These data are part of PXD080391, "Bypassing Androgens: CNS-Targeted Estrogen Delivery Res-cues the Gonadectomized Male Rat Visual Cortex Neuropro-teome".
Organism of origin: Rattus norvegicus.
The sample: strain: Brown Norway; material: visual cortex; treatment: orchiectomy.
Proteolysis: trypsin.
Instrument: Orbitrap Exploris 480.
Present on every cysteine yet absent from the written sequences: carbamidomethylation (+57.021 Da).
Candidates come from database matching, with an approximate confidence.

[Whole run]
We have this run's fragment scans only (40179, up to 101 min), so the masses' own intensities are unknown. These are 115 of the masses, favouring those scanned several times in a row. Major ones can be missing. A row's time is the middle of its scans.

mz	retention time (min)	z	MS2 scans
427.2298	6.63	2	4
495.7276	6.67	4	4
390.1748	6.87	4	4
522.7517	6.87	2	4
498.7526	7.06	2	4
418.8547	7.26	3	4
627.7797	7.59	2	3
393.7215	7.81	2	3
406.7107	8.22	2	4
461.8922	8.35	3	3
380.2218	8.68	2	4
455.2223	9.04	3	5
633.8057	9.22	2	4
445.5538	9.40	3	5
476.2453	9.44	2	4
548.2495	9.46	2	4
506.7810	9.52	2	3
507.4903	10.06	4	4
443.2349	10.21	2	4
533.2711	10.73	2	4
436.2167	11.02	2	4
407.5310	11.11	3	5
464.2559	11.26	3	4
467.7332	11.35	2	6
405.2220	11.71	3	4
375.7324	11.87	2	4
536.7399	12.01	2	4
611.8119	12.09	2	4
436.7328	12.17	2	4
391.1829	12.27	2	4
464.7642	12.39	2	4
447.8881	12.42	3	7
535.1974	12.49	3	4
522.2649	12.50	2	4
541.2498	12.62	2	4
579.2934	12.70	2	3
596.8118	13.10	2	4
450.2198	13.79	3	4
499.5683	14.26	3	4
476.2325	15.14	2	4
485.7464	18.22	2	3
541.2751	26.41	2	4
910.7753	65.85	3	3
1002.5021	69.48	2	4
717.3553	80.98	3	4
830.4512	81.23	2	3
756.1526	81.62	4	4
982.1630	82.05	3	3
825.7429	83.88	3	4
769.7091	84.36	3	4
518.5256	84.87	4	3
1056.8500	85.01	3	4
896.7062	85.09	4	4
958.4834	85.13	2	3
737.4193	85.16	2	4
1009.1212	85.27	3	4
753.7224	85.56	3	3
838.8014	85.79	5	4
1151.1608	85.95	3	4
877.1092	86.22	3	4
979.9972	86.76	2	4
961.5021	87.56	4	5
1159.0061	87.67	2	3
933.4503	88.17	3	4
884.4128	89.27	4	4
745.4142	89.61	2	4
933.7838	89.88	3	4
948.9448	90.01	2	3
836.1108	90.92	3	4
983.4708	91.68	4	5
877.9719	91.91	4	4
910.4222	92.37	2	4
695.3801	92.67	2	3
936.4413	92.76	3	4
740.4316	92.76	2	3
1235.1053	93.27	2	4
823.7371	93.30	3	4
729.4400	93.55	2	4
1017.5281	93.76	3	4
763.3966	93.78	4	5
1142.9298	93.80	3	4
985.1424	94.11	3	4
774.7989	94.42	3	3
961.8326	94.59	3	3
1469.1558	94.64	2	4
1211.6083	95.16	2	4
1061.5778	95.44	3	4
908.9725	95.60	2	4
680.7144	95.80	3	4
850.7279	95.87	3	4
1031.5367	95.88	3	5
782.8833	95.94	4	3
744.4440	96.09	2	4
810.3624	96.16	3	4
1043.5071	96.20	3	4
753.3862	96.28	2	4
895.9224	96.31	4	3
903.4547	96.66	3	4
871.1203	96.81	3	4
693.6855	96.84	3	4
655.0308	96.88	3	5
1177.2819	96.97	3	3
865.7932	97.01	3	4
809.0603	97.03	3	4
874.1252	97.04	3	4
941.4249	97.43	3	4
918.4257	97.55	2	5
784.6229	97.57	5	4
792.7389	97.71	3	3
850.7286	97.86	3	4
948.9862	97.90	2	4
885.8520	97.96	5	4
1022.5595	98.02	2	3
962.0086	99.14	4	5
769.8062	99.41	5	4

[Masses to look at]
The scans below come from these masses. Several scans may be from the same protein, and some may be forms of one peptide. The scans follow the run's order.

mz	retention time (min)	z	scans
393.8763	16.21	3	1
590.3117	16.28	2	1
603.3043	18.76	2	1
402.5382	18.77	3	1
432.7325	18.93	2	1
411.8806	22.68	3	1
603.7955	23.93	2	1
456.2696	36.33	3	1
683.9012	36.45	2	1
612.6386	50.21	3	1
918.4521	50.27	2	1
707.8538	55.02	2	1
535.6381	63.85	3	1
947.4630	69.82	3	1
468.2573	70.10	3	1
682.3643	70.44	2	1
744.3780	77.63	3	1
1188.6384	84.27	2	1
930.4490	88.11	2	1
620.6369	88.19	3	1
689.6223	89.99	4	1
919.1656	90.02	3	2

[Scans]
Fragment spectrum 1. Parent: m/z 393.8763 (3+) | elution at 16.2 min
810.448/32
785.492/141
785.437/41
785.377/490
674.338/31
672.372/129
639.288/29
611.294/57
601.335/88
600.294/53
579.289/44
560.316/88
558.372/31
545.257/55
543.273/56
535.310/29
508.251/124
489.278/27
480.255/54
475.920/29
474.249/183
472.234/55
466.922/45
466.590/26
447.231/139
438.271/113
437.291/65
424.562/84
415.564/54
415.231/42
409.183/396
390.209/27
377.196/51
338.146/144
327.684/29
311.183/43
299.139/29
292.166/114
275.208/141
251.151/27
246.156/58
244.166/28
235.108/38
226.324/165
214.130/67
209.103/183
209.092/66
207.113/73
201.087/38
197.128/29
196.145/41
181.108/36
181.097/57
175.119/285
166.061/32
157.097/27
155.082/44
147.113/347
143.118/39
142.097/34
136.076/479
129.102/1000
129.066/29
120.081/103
Proposed peptide: HAEAVAYYKK, firm, 99%
Assignments:
147.113,y1+
275.208,y2+
438.271,y3+
601.335,y4+
672.372,y5+
209.103,b2+
338.146,b3+
409.183,b4+
508.251,b5+
579.289,b6+
129.102,y1-H2O+
181.108,a2+
480.255,a5+
136.076,Y immonium

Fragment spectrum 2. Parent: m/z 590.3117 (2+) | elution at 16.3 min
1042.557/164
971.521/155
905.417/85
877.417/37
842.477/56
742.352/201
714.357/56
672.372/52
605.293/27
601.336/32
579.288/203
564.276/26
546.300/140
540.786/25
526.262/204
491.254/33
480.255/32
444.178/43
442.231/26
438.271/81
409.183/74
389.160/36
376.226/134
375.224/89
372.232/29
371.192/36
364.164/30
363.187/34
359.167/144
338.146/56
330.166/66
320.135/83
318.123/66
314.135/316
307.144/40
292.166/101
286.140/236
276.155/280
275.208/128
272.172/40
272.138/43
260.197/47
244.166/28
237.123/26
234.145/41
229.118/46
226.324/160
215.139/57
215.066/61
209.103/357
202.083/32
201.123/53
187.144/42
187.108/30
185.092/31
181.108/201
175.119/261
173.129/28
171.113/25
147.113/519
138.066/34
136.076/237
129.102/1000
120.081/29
The same neutral mass as scan 1, in a different charge state and at about the same time. Shared peaks include that scan's b3+, b4+, b6+, y1+, y2+, y3+, y4+ and y5+.
Proposed peptide: HAEAVAYYKK, firm, 99%
Assignments:
147.113,y1+
275.208,y2+
438.271,y3+
601.336,y4+
672.372,y5+
842.477,y7+
971.521,y8+
1042.557,y9+
209.103,b2+
338.146,b3+
409.183,b4+
579.288,b6+
742.352,b7+
905.417,b8+
129.102,y1-H2O+
320.135,b3-H2O+
181.108,a2+
714.357,a7+
877.417,a8+
371.192,internal-AEAV
526.262,internal-AYYK
136.076,Y immonium

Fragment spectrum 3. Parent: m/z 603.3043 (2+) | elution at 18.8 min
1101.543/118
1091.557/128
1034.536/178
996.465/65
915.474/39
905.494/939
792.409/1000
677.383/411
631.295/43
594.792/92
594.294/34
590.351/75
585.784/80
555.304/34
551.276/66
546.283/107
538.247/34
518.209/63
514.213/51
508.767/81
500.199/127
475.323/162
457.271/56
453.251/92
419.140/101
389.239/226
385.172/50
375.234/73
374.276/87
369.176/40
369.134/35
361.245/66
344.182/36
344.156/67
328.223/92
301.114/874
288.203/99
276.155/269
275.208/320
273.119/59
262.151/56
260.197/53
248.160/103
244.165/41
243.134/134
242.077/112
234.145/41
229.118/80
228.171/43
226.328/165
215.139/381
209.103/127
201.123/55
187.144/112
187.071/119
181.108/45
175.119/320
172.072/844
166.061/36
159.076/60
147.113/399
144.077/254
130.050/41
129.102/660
Proposed peptide: NGEIDSDTVKK, firm, 99%
Assignments:
147.113,y1+
275.208,y2+
374.276,y3+
475.323,y4+
590.351,y5+
677.383,y6+
792.409,y7+
905.494,y8+
453.251,y8++
1034.536,y9+
1091.557,y10+
546.283,y10++
172.072,b2+
301.114,b3+
129.102,y1-H2O+
508.767,y9-H2O++
144.077,a2+
273.119,a3+
594.294,p-H2O++
594.792,p-NH3++
159.076,internal-GE-CO
187.071,internal-GE
201.123,internal-TV
215.139,internal-EI-CO
228.171,internal-VK
229.118,internal-ID
243.134,internal-EI
419.140,internal-DSDT

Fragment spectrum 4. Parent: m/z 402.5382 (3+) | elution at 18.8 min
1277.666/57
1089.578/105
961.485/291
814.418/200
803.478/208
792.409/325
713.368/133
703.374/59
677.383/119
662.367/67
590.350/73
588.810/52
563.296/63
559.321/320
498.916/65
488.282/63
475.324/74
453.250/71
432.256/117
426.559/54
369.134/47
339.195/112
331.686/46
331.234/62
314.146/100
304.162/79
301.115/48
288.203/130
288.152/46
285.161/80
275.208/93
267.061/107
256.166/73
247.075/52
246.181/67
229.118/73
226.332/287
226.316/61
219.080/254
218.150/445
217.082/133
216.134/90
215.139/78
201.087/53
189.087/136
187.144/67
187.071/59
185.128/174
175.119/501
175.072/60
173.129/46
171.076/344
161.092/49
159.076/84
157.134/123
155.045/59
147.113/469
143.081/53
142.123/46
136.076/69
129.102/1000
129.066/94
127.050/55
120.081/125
The same neutral mass as scan 3, at another charge and at about the same time. Recurring here: that scan's b3+, y1+, y2+, y4+, y5+, y6+, y7+ and y8++.
Proposed peptide: NGEIDSDTVKK, firm, 99%
Assignments:
147.113,y1+
275.208,y2+
475.324,y4+
590.350,y5+
677.383,y6+
339.195,y6++
792.409,y7+
453.250,y8++
301.115,b3+
129.102,y1-H2O+
155.045,b2-NH3+
Probable second peptide in the scan: LTDTSKFTGSHKER (4+), giving y1+ 175.119, b2+ 215.139, y2+ 304.162, y3+ 432.256, y6+ 713.368, y7+ 814.418, y8+ 961.485, y9+ 1089.578, y11+ 1277.666

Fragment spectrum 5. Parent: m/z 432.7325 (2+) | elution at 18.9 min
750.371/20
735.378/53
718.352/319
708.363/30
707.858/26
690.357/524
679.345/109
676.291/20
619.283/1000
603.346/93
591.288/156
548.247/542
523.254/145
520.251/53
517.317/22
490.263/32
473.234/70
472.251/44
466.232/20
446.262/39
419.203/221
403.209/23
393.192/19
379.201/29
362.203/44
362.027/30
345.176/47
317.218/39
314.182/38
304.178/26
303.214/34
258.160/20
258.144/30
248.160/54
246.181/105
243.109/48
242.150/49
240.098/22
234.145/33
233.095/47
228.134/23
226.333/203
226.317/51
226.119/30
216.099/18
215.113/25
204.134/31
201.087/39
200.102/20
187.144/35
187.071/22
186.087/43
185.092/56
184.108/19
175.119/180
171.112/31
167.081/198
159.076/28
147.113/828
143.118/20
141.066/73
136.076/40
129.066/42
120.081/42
Proposed peptide: RFDEAVK, firm, 99%
Assignments:
147.113,y1+
246.181,y2+
317.218,y3+
446.262,y4+
708.363,y6+
304.178,b2+
419.203,b3+
548.247,b4+
619.283,b5+
718.352,b6+
520.251,a4+
591.288,a5+
690.357,a6+
143.118,internal-AV-CO
171.112,internal-AV
201.087,internal-EA
120.081,F immonium

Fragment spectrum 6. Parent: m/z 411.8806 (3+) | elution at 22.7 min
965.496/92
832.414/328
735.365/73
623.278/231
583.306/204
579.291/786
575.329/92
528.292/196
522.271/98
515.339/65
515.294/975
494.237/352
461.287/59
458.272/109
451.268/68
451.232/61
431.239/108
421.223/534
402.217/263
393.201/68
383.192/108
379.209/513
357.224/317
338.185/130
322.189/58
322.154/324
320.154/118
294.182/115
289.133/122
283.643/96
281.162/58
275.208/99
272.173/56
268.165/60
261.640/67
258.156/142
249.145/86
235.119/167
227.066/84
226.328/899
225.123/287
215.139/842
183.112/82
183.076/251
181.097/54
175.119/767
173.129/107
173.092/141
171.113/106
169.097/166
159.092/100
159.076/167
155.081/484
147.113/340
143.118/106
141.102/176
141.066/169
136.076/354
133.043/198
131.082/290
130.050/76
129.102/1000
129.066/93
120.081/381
Proposed peptide: CKIPCNWKK, good, 90%
Assignments:
147.113,y1+
275.208,y2+
461.287,y3+
575.329,y4+
735.365,y5+
832.414,y6+
289.133,b2+
402.217,b3+
129.102,y1-H2O+
133.043,a1+
159.092,W immonium

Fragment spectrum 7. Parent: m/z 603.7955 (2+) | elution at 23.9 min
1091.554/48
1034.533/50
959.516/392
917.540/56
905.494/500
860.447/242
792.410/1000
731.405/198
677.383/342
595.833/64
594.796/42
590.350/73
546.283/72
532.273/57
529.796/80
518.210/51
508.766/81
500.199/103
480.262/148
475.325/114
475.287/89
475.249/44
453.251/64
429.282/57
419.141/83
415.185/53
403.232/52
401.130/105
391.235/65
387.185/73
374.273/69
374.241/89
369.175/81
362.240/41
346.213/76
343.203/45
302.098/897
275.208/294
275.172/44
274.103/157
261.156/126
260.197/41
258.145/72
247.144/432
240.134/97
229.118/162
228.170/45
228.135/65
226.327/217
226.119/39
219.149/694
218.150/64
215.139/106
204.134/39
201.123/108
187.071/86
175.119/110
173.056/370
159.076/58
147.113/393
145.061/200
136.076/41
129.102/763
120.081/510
Against scan 3, the neutral mass is about 0.98 Da heavier. Shared peaks include that scan's y5+, y6+, y7+, y8+, y8++, y9+, y10+ and y10++. Shifted by that mass: scan 3's b2+ to 173.056, b3+ to 302.098.
Proposed peptide: N[Deamidated]GEIDSDTVKK, firm, 99%
Assignments:
147.113,y1+
275.208,y2+
374.273,y3+
475.325,y4+
590.350,y5+
677.383,y6+
792.410,y7+
905.494,y8+
453.251,y8++
1034.533,y9+
1091.554,y10+
546.283,y10++
173.056,b2+
302.098,b3+
415.185,b4+
129.102,y1-H2O+
508.766,y9-H2O++
145.061,a2+
274.103,a3+
387.185,a4+
594.796,p-H2O++
159.076,internal-GE-CO
187.071,internal-GE
201.123,internal-TV
228.170,internal-VK
229.118,internal-ID
419.141,internal-DSDT

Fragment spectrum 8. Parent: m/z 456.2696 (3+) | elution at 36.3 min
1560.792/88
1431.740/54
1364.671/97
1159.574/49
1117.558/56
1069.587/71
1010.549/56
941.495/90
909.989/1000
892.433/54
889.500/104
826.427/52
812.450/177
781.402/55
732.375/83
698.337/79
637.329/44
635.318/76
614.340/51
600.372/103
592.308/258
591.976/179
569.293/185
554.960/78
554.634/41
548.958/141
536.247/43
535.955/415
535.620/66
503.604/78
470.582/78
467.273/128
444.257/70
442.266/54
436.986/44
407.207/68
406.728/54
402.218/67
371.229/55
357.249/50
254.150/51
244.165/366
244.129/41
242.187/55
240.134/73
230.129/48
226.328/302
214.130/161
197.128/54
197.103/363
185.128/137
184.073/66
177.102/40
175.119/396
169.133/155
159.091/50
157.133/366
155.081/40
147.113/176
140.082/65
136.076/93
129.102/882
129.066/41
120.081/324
Proposed peptide: LAIKEPDDKIPK, firm, 99%
Assignments:
147.113,y1+
244.165,y2+
357.249,y3+
600.372,y5+
812.450,y7+
406.728,y7++
941.495,y8+
1069.587,y9+
185.128,b2+
1010.549,b9+
129.102,y1-H2O+
157.133,a2+

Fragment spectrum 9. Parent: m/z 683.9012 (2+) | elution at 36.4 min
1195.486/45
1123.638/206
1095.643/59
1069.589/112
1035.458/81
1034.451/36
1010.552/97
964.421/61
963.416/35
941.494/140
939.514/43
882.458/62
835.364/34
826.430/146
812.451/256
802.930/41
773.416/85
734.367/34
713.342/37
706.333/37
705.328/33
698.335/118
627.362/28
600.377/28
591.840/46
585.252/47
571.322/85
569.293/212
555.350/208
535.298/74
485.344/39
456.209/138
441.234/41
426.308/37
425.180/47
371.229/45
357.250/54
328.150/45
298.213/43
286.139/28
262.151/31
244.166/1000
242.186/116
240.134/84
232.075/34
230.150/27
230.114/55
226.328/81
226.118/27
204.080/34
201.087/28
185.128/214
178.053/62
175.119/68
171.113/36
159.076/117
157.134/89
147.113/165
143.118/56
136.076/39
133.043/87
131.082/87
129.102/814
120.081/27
Same neutral mass as scan 8, at another charge and at about the same time. The peaks in common include scan 8's b9+, y1+, y2+, y3+, y5+, y7+, y8+ and y9+.
Proposed peptide: LAIKEPDDKIPK, firm, 99%
Assignments:
147.113,y1+
244.166,y2+
357.250,y3+
485.344,y4+
600.377,y5+
812.451,y7+
941.494,y8+
1069.589,y9+
535.298,y9++
591.840,y10++
627.362,y11++
185.128,b2+
298.213,b3+
426.308,b4+
555.350,b5+
882.458,b8+
1010.552,b9+
1123.638,b10+
129.102,y1-H2O+
157.134,a2+
1095.643,a10+
242.186,internal-IK
371.229,internal-IKE
456.209,internal-PDDK
569.293,internal-PDDKI

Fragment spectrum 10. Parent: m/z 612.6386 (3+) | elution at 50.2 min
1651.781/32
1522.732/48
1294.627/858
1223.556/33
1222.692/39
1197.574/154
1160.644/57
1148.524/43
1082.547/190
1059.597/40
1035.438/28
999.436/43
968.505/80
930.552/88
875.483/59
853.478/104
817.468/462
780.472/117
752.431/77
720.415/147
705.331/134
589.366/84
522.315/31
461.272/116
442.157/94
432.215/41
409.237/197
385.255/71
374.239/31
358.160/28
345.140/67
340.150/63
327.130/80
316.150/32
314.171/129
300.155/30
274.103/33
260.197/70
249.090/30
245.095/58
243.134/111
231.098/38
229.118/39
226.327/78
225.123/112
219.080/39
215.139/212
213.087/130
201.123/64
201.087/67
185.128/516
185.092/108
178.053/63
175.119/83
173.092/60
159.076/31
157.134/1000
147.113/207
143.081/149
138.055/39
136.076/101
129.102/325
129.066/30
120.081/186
Proposed peptide: ALELDPDNDTYKSNLK, firm, 99%
Assignments:
147.113,y1+
260.197,y2+
374.239,y3+
461.272,y4+
589.366,y5+
752.431,y6+
853.478,y7+
968.505,y8+
1082.547,y9+
1197.574,y10+
1294.627,y11+
705.331,y12++
1522.732,y13+
1651.781,y14+
185.128,b2+
314.171,b3+
129.102,y1-H2O+
157.134,a2+
185.092,internal-DP-CO
201.123,internal-LD-CO
213.087,internal-DP
215.139,internal-LE-CO
225.123,internal-LE-H2O
229.118,internal-LD
243.134,internal-LE
327.130,internal-PDN
340.150,internal-ELD-H2O
358.160,internal-ELD
442.157,internal-DPDN
136.076,Y immonium

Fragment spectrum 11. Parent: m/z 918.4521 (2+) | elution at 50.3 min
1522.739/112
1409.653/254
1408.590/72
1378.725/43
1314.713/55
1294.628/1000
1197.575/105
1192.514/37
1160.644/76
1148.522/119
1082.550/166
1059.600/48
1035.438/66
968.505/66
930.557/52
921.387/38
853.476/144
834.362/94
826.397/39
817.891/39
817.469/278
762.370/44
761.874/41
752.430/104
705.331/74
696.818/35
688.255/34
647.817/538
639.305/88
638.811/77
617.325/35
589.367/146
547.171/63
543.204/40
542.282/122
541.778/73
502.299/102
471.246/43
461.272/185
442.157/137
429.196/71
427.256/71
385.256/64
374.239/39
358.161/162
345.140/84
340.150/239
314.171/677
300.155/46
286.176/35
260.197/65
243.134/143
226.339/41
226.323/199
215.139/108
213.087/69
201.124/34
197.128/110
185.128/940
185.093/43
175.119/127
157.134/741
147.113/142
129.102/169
Same neutral mass as scan 10, at another charge and at about the same time. The peaks in common include scan 10's y6+, y7+, y8+, y9+, y10+, y11+, y12++ and y13+.
Proposed peptide: ALELDPDNDTYKSNLK, firm, 99%
Assignments:
147.113,y1+
260.197,y2+
374.239,y3+
461.272,y4+
589.367,y5+
752.430,y6+
853.476,y7+
968.505,y8+
1082.550,y9+
541.778,y9++
1197.575,y10+
1294.628,y11+
647.817,y11++
1409.653,y12+
705.331,y12++
1522.739,y13+
761.874,y13++
826.397,y14++
185.128,b2+
314.171,b3+
427.256,b4+
542.282,b5+
129.102,y1-H2O+
638.811,y11-H2O++
639.305,y11-NH3++
696.818,y12-NH3++
157.134,a2+
286.176,a3+
185.093,internal-DP-CO
213.087,internal-DP
215.139,internal-LE-CO
243.134,internal-LE
340.150,internal-ELD-H2O
358.161,internal-ELD
442.157,internal-DPDN
471.246,internal-LELD
543.204,internal-PDNDT
762.370,y13++ iso1

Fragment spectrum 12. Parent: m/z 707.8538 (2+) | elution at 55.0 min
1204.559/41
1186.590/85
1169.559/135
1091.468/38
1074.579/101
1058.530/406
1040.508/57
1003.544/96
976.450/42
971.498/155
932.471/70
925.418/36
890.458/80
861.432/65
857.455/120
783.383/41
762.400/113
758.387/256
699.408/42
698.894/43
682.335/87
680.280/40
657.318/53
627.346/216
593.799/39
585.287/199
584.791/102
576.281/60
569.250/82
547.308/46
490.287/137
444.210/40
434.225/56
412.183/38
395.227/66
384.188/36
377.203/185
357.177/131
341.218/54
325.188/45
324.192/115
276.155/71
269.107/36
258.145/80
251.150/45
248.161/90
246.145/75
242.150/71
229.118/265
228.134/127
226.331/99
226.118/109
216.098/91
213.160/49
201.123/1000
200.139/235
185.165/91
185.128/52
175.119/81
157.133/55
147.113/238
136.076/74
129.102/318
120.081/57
Proposed peptide: DLQSNVMHLTEK, firm, 99%
Assignments:
147.113,y1+
276.155,y2+
377.203,y3+
490.287,y4+
627.346,y5+
758.387,y6+
857.455,y7+
971.498,y8+
1058.530,y9+
1186.590,y10+
593.799,y10++
229.118,b2+
357.177,b3+
444.210,b4+
657.318,b6+
925.418,b8+
129.102,y1-H2O+
258.145,y2-H2O+
1169.559,y10-NH3+
584.791,y10-H2O++
585.287,y10-NH3++
201.123,a2+
216.098,internal-QS
242.150,internal-LQ
251.150,internal-HL
269.107,internal-MH
Probable second peptide in the scan: QVLALQSQLADTK (2+), giving b2+ 228.134, y2+ 248.161, b3+ 341.218, y4+ 434.225, y5+ 547.308, y7+ 762.400, y8+ 890.458, y9+ 1003.544, y10+ 1074.579

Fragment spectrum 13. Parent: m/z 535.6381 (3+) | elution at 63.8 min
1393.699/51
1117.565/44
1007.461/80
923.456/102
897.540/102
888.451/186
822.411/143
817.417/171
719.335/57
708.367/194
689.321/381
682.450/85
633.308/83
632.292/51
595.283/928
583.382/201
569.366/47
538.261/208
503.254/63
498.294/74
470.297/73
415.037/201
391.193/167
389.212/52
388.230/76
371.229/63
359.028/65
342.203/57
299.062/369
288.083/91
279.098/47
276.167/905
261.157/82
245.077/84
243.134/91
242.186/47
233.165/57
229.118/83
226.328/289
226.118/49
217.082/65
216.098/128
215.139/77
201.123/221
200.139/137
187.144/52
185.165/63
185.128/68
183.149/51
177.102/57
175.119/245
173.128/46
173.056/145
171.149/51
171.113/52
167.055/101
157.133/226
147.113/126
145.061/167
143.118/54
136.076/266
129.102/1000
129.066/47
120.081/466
Proposed peptide: IKELVVTNLGFDTR, firm, 98%
Assignments:
175.119,y1+
276.167,y2+
391.193,y3+
538.261,y4+
595.283,y5+
708.367,y6+
822.411,y7+
923.456,y8+
242.186,b2+
371.229,b3+
583.382,b5+
682.450,b6+
897.540,b8+
503.254,y9-NH3++
342.203,internal-ELV
470.297,internal-KELV
120.081,F immonium

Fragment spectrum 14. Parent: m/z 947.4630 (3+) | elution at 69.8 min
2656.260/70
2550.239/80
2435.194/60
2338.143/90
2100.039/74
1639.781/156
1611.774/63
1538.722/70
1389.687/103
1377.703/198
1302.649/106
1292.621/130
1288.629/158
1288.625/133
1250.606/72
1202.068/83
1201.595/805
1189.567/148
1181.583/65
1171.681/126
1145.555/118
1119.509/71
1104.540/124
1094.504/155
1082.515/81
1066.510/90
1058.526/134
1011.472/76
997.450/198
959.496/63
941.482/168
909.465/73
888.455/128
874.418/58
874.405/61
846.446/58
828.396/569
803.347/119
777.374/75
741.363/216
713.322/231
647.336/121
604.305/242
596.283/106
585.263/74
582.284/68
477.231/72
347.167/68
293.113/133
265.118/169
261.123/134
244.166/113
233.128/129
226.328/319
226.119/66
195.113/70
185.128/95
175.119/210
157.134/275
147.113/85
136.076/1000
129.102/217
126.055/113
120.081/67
Proposed peptide: AIYNIDRPDMISYSPYISHSAVGDR, firm, 99%
Assignments:
175.119,y1+
347.167,y3+
604.305,y6+
741.363,y7+
828.396,y8+
941.482,y9+
1104.540,y10+
1201.595,y11+
1288.629,y12+
1538.722,y14+
2656.260,y23+
185.128,b2+
846.446,b7+
1058.526,b9+
1189.567,b10+
1302.649,b11+
1389.687,b12+
1639.781,b14+
157.134,a2+
1611.774,a14+
233.128,internal-PY-CO
261.123,internal-PY
136.076,Y immonium

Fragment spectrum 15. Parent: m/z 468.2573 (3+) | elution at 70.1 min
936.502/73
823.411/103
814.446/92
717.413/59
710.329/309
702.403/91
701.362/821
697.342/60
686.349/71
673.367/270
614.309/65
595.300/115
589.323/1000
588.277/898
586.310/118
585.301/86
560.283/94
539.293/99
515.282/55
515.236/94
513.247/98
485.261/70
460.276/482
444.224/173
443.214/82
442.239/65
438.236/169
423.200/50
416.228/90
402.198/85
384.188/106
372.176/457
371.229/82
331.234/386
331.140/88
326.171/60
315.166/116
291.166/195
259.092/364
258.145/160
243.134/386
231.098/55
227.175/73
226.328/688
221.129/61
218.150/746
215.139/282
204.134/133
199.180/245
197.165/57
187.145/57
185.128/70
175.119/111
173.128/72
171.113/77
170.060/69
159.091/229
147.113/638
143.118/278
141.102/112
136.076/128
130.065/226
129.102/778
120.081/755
Proposed peptide: KEWSGLLEELAK, firm, 99%
Assignments:
147.113,y1+
218.150,y2+
331.234,y3+
460.276,y4+
589.323,y5+
702.403,y6+
258.145,b2+
444.224,b3+
588.277,b5+
701.362,b6+
814.446,b7+
129.102,y1-H2O+
513.247,b4-H2O+
416.228,a3+
560.283,a5+
673.367,a6+
143.118,internal-GL-CO
171.113,internal-GL
185.128,internal-LA
199.180,internal-LL-CO
215.139,internal-LE-CO
227.175,internal-LL
231.098,internal-EE-CO
243.134,internal-LE
259.092,internal-EE
331.140,internal-WSG
371.229,internal-SGLL
372.176,internal-LEE
443.214,internal-EELA
485.261,internal-LLEE
159.091,W immonium
Probable second peptide in the scan: GWRDVTTFFSGK (3+), giving y2+ 204.134, y3+ 291.166, y4+ 438.236, b4+ 515.236, y5+ 585.301, b5+ 614.309, y6+ 686.349

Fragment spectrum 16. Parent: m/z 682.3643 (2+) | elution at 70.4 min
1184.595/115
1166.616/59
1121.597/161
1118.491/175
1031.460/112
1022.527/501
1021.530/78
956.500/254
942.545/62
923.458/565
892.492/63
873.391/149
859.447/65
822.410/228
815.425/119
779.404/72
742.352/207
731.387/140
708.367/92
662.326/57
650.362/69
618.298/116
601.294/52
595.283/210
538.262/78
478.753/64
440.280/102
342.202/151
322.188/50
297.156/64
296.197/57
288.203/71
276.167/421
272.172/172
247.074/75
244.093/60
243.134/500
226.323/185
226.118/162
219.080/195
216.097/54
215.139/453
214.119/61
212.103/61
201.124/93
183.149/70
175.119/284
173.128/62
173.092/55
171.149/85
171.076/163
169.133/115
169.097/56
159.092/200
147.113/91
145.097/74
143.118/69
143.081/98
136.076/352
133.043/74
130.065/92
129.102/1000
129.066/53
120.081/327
Relative to scan 13, the neutral mass is about 241.18 Da lighter. Shared peaks include that scan's y1+, y2+, y4+, y5+, y6+, y7+ and y8+. Moved by the same mass: scan 13's b5+ to 342.202 (b3+ here).
Proposed peptide: ELVVTNLGFDTR, firm, 99%
Assignments:
175.119,y1+
276.167,y2+
538.262,y4+
595.283,y5+
708.367,y6+
822.410,y7+
923.458,y8+
1022.527,y9+
1121.597,y10+
243.134,b2+
342.202,b3+
956.500,b9-NH3+
215.139,a2+
173.128,internal-VT-CO
201.124,internal-VT
216.097,internal-TN
120.081,F immonium
Probable second peptide in the scan: DMSGTMGFSEFR (2+), giving b2+ 247.074, y2+ 322.188, y6+ 742.352, y7+ 873.391, y9+ 1031.460, y10+ 1118.491

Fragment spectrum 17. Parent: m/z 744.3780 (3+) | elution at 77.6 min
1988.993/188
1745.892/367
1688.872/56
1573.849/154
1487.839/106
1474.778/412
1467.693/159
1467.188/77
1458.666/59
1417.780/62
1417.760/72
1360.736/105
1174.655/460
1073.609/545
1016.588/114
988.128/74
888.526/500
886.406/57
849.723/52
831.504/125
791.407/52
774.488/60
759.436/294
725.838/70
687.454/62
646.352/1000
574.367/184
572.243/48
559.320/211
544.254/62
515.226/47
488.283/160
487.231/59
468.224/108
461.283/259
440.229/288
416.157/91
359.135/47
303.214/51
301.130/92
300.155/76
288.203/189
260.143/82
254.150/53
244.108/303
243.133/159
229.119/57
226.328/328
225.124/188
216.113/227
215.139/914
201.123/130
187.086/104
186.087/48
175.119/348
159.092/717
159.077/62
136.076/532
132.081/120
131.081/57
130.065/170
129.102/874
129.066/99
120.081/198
Proposed peptide: EIGWGDVGGWTGQGGSILGTKR, firm, 99%
Assignments:
175.119,y1+
303.214,y2+
461.283,y4+
574.367,y5+
687.454,y6+
774.488,y7+
831.504,y8+
888.526,y9+
1016.588,y10+
1073.609,y11+
1174.655,y12+
1360.736,y13+
1417.760,y14+
1474.778,y15+
1573.849,y16+
1688.872,y17+
1745.892,y18+
1988.993,y20+
243.133,b2+
300.155,b3+
225.124,b2-H2O+
468.224,b4-H2O+
215.139,a2+
131.081,internal-TG-CO
159.077,internal-TG
186.087,internal-GQ
201.123,internal-SI
216.113,internal-GW-CO
244.108,internal-GW
301.130,internal-GWG
359.135,internal-WGD
416.157,internal-GWGD
159.092,W immonium

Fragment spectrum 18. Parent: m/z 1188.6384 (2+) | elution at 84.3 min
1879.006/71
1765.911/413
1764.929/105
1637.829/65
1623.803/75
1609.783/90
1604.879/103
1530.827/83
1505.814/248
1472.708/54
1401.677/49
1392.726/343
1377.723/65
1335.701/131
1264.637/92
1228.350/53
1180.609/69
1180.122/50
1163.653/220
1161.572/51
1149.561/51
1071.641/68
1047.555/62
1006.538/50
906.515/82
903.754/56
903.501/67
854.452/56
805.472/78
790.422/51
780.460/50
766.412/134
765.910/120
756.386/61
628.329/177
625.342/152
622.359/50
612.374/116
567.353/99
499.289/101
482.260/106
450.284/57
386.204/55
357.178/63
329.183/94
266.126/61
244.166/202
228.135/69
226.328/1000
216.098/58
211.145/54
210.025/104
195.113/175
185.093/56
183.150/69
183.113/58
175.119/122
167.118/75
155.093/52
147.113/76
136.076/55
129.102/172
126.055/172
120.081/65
Proposed peptide: LGITNLCVIGGDGSLTGANLFRK, firm, 99%
Assignments:
147.113,y1+
450.284,y3+
805.472,y7+
906.515,y8+
1163.653,y11+
1335.701,y13+
1392.726,y14+
1505.814,y15+
1604.879,y16+
499.289,b5+
612.374,b6+
129.102,y1-H2O+
482.260,b5-NH3+
854.452,b8-NH3+
1180.122,p-NH3++
228.135,internal-IGG
329.183,internal-ITN
386.204,internal-GITN
120.081,F immonium

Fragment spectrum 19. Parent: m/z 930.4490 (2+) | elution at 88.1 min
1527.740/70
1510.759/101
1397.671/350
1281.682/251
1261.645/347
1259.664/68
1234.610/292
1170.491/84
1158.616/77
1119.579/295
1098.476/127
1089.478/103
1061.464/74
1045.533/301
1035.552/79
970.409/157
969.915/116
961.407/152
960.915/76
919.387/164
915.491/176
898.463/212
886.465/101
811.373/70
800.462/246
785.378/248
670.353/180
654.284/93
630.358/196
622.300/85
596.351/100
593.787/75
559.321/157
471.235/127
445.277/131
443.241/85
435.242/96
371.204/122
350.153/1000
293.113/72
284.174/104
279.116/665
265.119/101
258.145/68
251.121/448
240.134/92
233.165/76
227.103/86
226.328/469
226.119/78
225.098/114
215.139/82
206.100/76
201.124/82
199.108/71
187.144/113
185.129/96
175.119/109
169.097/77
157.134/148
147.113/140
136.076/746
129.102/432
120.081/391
Proposed peptide: MFAIYDGFDGLANGQIK, firm, 99%
Assignments:
147.113,y1+
445.277,y4+
559.321,y5+
630.358,y6+
800.462,y8+
915.491,y9+
1119.579,y11+
1234.610,y12+
1397.671,y13+
1510.759,y14+
279.116,b2+
350.153,b3+
129.102,y1-H2O+
898.463,y9-NH3+
1045.533,y10-NH3+
251.121,a2+
157.134,internal-AI-CO
185.129,internal-AI
120.081,F immonium
136.076,Y immonium

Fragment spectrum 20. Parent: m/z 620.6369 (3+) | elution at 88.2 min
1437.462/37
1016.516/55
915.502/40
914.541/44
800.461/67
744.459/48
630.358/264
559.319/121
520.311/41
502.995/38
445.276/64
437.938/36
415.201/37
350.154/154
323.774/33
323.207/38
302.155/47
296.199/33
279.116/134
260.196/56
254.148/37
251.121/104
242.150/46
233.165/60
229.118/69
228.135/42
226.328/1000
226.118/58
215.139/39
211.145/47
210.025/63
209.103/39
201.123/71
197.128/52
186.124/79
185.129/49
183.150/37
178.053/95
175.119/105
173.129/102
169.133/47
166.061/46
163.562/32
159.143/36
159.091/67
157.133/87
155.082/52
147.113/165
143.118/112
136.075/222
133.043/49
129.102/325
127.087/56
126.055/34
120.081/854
The same neutral mass as scan 19, in a different charge state and at about the same time. The peaks in common include scan 19's b2+, b3+, y1+, y4+, y5+, y6+ and y8+.
Proposed peptide: MFAIYDGFDGLANGQIK, firm, 99%
Assignments:
147.113,y1+
260.196,y2+
445.276,y4+
559.319,y5+
630.358,y6+
800.461,y8+
279.116,b2+
350.154,b3+
129.102,y1-H2O+
251.121,a2+
242.150,internal-GLA
120.081,F immonium
136.075,Y immonium

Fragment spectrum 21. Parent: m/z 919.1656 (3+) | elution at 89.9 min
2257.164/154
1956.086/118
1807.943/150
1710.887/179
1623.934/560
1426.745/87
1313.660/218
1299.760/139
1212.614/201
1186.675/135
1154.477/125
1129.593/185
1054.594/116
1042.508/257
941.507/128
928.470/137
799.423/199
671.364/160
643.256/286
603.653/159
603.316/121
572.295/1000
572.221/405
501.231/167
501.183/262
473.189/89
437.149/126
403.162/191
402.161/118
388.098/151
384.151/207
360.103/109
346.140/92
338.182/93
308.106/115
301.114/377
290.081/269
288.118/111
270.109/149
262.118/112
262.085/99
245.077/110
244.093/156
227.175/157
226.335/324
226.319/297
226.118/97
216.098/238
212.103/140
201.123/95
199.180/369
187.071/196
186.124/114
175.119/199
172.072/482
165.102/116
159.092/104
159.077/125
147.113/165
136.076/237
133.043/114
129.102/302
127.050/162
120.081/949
Proposed peptide: IISTLANKNDEIQNFIDTLNHTLK, tentative, 60%
Assignments:
147.113,y1+
941.507,y8+
1054.594,y9+
227.175,b2+
1129.593,b20++
129.102,y1-H2O+
1426.745,y12-NH3+
199.180,a2+
120.081,F immonium
Probable second peptide in the scan: GNEFFCEVDEDYIQDKFNLTGLNEQVPHYR (4+), giving b2+ 172.072, y1+ 175.119, b3+ 301.114, y2+ 338.182, y4+ 572.295, y5+ 671.364, y6+ 799.423, y7+ 928.470, y8+ 1042.508, y10+ 1212.614, y11+ 1313.660

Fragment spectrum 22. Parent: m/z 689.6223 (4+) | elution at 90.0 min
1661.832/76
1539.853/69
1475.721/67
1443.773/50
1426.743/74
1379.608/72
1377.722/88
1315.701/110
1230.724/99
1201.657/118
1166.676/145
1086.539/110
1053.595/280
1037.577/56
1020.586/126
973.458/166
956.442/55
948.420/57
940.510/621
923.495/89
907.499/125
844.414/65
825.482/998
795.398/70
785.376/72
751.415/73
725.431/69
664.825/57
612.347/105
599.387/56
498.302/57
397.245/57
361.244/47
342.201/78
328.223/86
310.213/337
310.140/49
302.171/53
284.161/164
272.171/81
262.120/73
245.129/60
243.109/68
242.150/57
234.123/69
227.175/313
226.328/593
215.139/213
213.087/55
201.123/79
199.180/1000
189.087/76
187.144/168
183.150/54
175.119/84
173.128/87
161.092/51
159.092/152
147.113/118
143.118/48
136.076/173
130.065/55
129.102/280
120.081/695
Proposed peptide: IISTLANKNDEIQNFIDTLNHTLK, good, 85%
Assignments:
147.113,y1+
361.244,y3+
498.302,y4+
612.347,y5+
725.431,y6+
1201.657,y10+
1315.701,y11+
227.175,b2+
129.102,y1-H2O+
923.495,y8-H2O+
1426.743,y12-NH3+
397.245,b4-H2O+
199.180,a2+
284.161,internal-IST-H2O
302.171,internal-IST
120.081,F immonium

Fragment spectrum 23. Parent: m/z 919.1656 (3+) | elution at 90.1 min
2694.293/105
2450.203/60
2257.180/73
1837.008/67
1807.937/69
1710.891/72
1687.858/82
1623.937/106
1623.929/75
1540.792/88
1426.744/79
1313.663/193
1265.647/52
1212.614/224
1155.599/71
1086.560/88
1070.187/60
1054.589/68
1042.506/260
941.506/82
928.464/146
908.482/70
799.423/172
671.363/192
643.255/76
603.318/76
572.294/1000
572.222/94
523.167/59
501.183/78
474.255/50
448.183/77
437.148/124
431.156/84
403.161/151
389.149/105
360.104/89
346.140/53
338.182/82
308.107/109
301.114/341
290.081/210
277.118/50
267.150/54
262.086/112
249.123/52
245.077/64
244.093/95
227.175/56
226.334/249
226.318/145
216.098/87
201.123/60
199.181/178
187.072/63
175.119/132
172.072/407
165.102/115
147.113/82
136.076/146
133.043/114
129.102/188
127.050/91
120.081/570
Proposed peptide: IISTLANKNDEIQNFIDTLNHTLK, tentative, 60% or DELKAELVQLEEEITTLRQVLSAK, speculative, 10%
Assignments (best match):
147.113,y1+
941.506,y8+
1054.589,y9+
227.175,b2+
129.102,y1-H2O+
1426.744,y12-NH3+
1212.614,y21-H2O++
199.181,a2+
120.081,F immonium
Probable second peptide in the scan: GNEFFCEVDEDYIQDKFNLTGLNEQVPHYR (4+), giving b2+ 172.072, y1+ 175.119, b3+ 301.114, y2+ 338.182, b4+ 448.183, y4+ 572.294, y5+ 671.363, y6+ 799.423, y7+ 928.464, y8+ 1042.506, y11+ 1313.663, y13+ 1540.792, y14+ 1687.858, y20+ 2450.203, y22+ 2694.293

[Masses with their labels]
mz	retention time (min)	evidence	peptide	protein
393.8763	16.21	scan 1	HAEAVAYYKK	Sgta
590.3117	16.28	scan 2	HAEAVAYYKK	Sgta
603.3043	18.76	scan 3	NGEIDSDTVKK	Pfkp
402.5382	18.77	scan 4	NGEIDSDTVKK	Pfkp
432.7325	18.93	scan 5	RFDEAVK	Pfkp
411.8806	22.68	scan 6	CKIPCNWKK	Ptn
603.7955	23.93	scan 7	N[Deamidated]GEIDSDTVKK	Pfkp
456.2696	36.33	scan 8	LAIKEPDDKIPK	Pfkp
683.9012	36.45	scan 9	LAIKEPDDKIPK	Pfkp
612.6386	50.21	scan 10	ALELDPDNDTYKSNLK	Sgta
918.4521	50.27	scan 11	ALELDPDNDTYKSNLK	Sgta
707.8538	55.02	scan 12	DLQSNVMHLTEK	Pfkp
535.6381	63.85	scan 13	IKELVVTNLGFDTR	Pfkp
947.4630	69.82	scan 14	AIYNIDRPDMISYSPYISHSAVGDR	Ablim2
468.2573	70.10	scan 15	KEWSGLLEELAK	Pfkp
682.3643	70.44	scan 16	ELVVTNLGFDTR	Pfkp
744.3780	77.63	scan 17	EIGWGDVGGWTGQGGSILGTKR	Pfkp
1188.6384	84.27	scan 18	LGITNLCVIGGDGSLTGANLFRK	Pfkp
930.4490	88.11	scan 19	MFAIYDGFDGLANGQIK	Pfkp
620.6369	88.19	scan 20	MFAIYDGFDGLANGQIK	Pfkp
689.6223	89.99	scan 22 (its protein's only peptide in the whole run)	IISTLANKNDEIQNFIDTLNHTLK	Fsd1l (rests on one peptide)
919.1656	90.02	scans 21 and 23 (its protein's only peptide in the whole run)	IISTLANKNDEIQNFIDTLNHTLK (uncertain)	Fsd1l, if the peptide is right (rests on one peptide)

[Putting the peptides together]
- Scans 1, 2, 10 and 11: 2 peptides of Small glutamine-rich tetratricopeptide repeat-containing protein alpha (Sgta, O70593). These scans cover residues 175-200 of its 314 residues.
- Scans 3, 4, 5, 7, 8, 9, 12, 13, 15, 16, 17, 18, 19 and 20: 10 peptides of ATP-dependent 6-phosphofructokinase, platelet type (Pfkp, P47860). These scans cover residues 117-161, 288-301, 375-381, 397-408, 443-481 and 614-625 of its 788 residues.